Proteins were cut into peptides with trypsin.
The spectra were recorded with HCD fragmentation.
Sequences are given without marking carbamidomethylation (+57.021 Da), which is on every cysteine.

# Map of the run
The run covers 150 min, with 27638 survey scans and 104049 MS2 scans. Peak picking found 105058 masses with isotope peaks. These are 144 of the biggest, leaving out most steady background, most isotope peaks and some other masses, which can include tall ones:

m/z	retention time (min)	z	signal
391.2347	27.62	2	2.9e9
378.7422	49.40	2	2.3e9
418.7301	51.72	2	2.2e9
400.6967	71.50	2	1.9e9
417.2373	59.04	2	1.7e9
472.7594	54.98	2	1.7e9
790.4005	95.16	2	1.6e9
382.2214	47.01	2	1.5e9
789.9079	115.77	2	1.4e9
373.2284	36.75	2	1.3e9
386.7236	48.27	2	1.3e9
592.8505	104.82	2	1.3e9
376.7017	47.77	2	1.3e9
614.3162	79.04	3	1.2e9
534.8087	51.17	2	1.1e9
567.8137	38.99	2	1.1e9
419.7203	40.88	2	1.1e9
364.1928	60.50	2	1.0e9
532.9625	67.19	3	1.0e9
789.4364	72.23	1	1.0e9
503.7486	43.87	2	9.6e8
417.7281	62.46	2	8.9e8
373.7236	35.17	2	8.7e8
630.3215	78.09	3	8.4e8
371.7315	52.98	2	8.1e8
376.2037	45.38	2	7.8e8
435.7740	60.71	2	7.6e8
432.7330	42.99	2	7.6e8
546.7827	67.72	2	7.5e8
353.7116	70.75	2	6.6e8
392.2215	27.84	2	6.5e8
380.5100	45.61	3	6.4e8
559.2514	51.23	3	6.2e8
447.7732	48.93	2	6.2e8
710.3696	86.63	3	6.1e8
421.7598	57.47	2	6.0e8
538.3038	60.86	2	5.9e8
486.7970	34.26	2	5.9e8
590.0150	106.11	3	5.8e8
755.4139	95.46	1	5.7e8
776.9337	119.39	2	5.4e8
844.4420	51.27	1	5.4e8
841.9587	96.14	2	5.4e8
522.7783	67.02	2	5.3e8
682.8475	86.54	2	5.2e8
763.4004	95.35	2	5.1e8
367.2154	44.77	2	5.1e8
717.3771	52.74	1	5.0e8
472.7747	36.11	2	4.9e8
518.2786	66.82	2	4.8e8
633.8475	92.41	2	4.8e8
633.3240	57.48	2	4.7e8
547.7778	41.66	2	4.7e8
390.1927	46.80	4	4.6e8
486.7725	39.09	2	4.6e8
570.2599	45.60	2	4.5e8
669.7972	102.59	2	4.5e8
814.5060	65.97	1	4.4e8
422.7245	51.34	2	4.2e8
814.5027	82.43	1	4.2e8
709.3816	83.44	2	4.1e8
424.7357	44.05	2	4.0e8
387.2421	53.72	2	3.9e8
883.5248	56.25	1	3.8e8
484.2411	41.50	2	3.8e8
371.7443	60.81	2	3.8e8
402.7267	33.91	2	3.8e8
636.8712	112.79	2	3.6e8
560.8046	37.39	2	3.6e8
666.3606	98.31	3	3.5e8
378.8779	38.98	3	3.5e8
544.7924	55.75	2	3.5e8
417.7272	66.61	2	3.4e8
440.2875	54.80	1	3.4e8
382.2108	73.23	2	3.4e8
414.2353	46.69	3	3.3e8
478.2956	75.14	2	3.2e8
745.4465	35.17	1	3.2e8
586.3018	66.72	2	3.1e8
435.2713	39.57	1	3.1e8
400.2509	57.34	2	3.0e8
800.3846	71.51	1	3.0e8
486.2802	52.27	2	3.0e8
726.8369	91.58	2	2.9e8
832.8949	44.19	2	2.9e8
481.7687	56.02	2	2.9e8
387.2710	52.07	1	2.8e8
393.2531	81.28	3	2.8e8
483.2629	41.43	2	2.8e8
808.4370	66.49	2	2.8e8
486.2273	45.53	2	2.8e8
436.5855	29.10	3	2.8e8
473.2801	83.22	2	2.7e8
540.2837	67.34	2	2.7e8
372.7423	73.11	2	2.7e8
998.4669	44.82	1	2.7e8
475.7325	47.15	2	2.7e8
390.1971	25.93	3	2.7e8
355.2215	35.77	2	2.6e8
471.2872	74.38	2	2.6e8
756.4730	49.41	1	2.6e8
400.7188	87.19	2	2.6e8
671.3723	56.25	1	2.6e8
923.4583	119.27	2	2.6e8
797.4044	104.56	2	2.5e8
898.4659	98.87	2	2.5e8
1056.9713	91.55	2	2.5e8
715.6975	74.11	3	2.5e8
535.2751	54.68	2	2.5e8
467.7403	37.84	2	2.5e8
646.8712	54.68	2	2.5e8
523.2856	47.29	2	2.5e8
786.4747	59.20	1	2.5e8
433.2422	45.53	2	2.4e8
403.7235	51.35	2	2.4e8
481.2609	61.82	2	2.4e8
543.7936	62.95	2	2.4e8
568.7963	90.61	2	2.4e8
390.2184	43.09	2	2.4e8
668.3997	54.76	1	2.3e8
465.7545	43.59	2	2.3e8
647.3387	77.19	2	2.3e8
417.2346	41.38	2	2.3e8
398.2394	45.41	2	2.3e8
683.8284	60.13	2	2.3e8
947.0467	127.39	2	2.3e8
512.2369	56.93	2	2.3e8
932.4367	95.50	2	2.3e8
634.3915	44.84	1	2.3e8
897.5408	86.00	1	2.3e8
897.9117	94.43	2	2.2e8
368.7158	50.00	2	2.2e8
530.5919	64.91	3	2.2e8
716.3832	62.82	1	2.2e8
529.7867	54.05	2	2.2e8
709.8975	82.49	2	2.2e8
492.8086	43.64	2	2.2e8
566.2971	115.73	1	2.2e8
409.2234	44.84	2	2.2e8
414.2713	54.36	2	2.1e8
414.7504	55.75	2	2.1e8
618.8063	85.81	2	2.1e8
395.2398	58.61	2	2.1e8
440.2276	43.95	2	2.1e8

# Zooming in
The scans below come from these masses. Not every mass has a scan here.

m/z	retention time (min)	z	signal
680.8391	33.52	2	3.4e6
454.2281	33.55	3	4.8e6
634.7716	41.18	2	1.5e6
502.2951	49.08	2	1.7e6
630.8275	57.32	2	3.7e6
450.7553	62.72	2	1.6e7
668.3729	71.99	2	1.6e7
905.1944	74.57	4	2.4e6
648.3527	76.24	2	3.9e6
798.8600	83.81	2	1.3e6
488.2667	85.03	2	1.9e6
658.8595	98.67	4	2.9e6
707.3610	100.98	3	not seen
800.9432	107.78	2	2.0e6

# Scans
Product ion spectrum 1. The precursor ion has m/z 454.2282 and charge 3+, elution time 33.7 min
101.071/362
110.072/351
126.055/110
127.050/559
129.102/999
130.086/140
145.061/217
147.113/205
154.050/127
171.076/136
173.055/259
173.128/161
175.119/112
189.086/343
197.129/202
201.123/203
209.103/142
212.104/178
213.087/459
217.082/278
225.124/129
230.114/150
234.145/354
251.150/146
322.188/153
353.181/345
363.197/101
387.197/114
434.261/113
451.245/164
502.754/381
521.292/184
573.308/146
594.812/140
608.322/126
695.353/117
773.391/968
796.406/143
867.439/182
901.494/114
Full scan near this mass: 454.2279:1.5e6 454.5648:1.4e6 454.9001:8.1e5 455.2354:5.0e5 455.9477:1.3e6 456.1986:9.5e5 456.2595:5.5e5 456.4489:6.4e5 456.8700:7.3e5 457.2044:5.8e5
Peak annotations: 110.072: immonium H; 129.102: y1-H2O+; 130.086: y1-NH3+; 145.061: a2+; 147.113: y1+; 173.055: b2+; 234.145: y2+; 322.188: internal-AIH; 434.261: y4+; 502.754: y10++; 521.292: y5+; 594.812: y12++; 608.322: y6+; 695.353: y7+; 796.406: y8+; 867.439: y9+
Proposed peptides:
1) GDAIHATSSSSISK, 99%

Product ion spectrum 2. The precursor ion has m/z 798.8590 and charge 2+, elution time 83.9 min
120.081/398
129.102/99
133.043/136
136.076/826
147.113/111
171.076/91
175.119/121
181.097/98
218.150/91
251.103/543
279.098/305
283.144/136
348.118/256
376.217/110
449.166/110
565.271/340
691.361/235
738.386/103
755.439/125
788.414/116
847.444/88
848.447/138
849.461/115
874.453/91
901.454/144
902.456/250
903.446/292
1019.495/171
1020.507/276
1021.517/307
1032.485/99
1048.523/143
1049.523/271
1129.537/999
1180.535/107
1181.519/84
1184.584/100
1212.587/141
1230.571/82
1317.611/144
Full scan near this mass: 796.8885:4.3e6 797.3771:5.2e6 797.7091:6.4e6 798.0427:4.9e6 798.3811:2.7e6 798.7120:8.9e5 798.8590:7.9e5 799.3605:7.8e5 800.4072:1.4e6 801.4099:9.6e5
Peak annotations: 136.076: immonium Y; 175.119: y1+; 251.103: a2+; 279.098: b2+; 348.118: b3-H2O+; 449.166: b4-H2O+; 565.271: y9++; 788.414: y6+; 903.446: y7+; 1032.485: y8+; 1129.537: y9+; 1317.611: y11+
Proposed peptides:
1) DYSTPEDEEELIR picked at isotope +1, 99%

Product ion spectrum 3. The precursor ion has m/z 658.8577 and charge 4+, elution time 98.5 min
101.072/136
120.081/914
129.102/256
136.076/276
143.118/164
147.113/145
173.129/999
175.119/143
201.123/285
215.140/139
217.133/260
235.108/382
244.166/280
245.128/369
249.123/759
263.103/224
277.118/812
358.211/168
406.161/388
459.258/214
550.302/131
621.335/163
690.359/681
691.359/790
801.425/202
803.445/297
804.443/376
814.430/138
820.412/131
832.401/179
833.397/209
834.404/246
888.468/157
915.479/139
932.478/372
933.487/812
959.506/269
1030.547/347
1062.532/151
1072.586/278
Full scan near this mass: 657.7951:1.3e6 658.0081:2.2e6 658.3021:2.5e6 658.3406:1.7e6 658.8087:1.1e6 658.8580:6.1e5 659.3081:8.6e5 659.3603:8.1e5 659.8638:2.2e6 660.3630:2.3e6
Peak annotations: 101.072: immonium Q; 120.081: immonium F; 129.102: y1-H2O+; 136.076: immonium Y; 147.113: y1+; 173.129: a2+; 201.123: b2+; 801.425: y13++; 820.412: y6+; 933.487: y7+; 1030.547: y8+
Proposed peptides:
1) TVQVQHPQLPPITYPIHNQFFK, 90%

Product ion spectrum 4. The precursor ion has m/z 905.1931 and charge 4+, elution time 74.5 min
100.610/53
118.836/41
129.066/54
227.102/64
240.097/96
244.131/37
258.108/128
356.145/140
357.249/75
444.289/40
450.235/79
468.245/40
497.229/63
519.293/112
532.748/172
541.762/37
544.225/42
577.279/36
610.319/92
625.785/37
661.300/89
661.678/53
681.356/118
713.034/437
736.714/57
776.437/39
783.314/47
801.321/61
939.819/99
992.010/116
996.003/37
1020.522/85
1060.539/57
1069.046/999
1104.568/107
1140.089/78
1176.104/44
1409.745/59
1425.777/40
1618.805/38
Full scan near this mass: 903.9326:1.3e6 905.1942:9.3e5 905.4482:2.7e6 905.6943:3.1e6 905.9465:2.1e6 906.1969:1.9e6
Peak annotations: 227.102: internal-PE; 240.097: b2-H2O+; 244.131: internal-ATA; 258.108: b2+; 356.145: internal-PEE; 468.245: internal-PPTAT; 519.293: y4+; 544.225: internal-PEEST; 610.319: y16+++; 661.678: y18+++; 713.034: y20+++; 736.714: y21+++; 776.437: y6+; 783.314: b7-H2O+; 801.321: b7+; 939.819: y28+++; 992.010: y18++; 1020.522: y19++; 1060.539: y20-NH3++; 1069.046: y20++; 1104.568: y21++; 1140.089: y22++; 1425.777: y12+
Proposed peptides:
1) EQPEESTPPTATAAAPGPGCAATPAPLRDEKPQFK, 90%

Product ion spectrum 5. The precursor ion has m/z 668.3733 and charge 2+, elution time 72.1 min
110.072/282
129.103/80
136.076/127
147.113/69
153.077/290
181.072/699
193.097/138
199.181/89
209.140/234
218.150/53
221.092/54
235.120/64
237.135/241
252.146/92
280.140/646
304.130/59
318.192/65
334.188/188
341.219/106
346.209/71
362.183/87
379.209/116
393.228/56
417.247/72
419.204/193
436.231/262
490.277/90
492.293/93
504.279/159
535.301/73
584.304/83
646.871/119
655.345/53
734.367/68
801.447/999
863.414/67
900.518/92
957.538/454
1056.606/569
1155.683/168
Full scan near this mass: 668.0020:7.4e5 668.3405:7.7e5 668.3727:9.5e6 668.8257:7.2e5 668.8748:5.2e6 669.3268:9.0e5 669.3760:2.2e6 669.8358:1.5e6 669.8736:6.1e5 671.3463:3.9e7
Peak annotations: -
Proposed peptides: no reliable match

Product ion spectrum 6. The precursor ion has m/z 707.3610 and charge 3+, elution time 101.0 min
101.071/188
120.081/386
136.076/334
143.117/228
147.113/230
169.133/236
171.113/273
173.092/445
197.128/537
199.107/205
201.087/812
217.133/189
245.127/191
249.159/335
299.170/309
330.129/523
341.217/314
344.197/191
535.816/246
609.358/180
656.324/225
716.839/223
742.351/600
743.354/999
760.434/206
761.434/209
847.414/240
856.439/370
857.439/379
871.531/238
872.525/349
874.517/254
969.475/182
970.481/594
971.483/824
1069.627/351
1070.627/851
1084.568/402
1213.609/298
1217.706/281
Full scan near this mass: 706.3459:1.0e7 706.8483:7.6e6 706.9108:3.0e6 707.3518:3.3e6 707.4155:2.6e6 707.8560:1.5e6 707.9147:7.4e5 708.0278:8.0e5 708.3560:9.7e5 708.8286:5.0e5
Peak annotations: 101.071: immonium Q; 136.076: immonium Y; 143.117: a2+; 147.113: y1+; 171.113: b2+; 299.170: b3+; 716.839: y12++; 847.414: y7+
Proposed peptides:
1) GIQIYIPTQCVNQSELEK, 90%

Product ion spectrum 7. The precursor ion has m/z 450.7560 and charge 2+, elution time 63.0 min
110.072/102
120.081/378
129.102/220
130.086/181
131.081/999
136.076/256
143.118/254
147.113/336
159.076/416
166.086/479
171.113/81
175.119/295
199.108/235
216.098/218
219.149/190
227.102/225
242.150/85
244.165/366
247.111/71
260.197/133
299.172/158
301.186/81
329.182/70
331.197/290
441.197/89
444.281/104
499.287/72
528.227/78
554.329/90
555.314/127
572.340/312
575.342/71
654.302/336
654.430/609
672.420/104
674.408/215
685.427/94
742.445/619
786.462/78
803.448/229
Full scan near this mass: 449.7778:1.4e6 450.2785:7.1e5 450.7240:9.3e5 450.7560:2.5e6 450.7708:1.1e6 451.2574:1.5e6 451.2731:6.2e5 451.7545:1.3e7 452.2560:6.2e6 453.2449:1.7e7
Peak annotations: 129.102: y1-H2O+; 130.086: y1-NH3+; 147.113: y1+; 199.108: a2+; 227.102: b2+; 260.197: y2+; 441.197: b4+; 528.227: b5+; 575.342: y5+; 674.408: y6+; 803.448: y7+
Proposed peptides:
1) PEVDSIIK, 99%

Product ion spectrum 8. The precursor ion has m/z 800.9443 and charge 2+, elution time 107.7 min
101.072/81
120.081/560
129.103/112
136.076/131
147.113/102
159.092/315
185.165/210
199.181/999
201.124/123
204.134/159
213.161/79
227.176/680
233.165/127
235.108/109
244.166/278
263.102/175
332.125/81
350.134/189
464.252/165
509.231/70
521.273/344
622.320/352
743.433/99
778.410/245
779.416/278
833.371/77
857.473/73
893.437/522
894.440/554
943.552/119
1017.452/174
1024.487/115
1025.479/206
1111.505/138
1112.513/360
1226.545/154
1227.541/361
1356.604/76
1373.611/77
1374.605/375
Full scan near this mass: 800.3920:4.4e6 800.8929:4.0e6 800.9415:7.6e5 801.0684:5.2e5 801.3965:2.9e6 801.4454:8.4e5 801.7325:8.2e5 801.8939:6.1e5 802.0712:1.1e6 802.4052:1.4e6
Peak annotations: 101.072: immonium Q; 129.103: y1-H2O+; 147.113: y1+; 201.124: b2+; 244.166: y2+; 743.433: y7+; 943.552: y9+
Proposed peptides:
1) ISQDTLSIGDLTIPK, 75%

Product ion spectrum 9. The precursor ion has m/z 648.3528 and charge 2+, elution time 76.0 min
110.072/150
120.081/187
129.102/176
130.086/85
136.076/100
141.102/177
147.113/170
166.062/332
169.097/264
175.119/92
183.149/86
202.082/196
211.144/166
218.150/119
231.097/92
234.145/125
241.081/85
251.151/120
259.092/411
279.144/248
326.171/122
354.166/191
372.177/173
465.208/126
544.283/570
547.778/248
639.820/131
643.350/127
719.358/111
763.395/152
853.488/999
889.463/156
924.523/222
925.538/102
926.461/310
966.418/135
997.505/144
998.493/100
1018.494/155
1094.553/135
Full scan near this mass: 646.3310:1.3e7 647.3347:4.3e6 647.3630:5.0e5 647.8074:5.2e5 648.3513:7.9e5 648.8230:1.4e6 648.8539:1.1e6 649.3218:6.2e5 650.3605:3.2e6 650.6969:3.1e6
Peak annotations: 175.119: y1+; 231.097: a2+; 241.081: b2-H2O+; 259.092: b2+; 354.166: b3-H2O+; 372.177: b3+; 544.283: y5+; 643.350: y6+; 853.488: y8+; 924.523: y9+
Proposed peptides:
1) EEIAPLVPSANR, 99%

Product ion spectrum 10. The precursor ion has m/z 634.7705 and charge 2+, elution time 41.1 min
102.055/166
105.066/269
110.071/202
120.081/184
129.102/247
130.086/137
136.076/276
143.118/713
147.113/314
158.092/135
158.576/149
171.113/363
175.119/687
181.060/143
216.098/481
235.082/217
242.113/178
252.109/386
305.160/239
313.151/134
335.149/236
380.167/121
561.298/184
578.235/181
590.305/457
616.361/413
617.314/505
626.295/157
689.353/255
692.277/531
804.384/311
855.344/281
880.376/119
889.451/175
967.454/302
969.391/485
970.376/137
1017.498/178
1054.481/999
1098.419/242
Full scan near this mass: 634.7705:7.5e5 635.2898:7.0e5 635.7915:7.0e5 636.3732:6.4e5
Peak annotations: 102.055: immonium E; 136.076: immonium Y; 143.118: a2+; 158.092: y1-NH3+; 171.113: b2+; 175.119: y1+; 335.149: y2+; 578.235: y4+; 692.277: y5+; 855.344: y6+; 969.391: y7+; 1098.419: y8+
Proposed peptides:
1) GLENYNNECR, 99%

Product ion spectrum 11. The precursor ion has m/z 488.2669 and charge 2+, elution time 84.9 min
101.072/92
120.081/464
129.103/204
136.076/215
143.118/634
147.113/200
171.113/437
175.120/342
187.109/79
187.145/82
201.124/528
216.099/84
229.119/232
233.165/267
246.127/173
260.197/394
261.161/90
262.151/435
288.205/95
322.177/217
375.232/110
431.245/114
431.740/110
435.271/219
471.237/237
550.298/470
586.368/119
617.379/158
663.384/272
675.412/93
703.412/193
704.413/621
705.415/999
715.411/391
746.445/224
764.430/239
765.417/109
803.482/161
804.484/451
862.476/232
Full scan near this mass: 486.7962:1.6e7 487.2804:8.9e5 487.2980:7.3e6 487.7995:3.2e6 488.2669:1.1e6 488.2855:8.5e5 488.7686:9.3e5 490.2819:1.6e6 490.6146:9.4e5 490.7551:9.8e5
Peak annotations: 120.081: immonium F; 175.120: y1+; 288.205: y2+; 431.245: y7++; 435.271: y3+; 550.298: y4+; 663.384: y5+; 764.430: y6+
Proposed peptides:
1) NPTIDFLR, 99%

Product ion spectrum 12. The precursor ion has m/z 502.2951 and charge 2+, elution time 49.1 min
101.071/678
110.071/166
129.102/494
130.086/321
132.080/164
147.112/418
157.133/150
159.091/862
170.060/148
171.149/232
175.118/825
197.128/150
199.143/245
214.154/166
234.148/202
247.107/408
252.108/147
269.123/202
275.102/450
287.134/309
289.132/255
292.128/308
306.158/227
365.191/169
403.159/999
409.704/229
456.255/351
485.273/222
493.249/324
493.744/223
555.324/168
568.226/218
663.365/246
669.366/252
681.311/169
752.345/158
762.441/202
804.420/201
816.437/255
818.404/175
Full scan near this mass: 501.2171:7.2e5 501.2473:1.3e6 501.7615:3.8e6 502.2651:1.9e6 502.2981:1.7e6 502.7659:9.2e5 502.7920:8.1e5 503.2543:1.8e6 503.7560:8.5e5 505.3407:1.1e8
Peak annotations: 101.071: a1+; 129.102: y1-H2O+; 130.086: y1-NH3+; 147.112: y1+; 214.154: a2+; 234.148: y2+; 663.365: y7+; 762.441: y8+
Proposed peptides:
1) QIVGGTLTSK, 90%

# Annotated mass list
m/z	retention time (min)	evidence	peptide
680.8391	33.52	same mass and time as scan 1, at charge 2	GDAIHATSSSSISK
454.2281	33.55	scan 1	GDAIHATSSSSISK
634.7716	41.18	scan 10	GLENYNNECR
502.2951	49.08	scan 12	QIVGGTLTSK
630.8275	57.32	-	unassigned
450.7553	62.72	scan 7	PEVDSIIK
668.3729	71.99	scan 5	unassigned
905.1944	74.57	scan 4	EQPEESTPPTATAAAPGPGCAATPAPLRDEKPQFK
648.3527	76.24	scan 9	EEIAPLVPSANR
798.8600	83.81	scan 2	DYSTPEDEEELIR picked at isotope +1
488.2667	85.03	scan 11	NPTIDFLR
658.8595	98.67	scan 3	TVQVQHPQLPPITYPIHNQFFK
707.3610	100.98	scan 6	GIQIYIPTQCVNQSELEK
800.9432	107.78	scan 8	ISQDTLSIGDLTIPK (uncertain)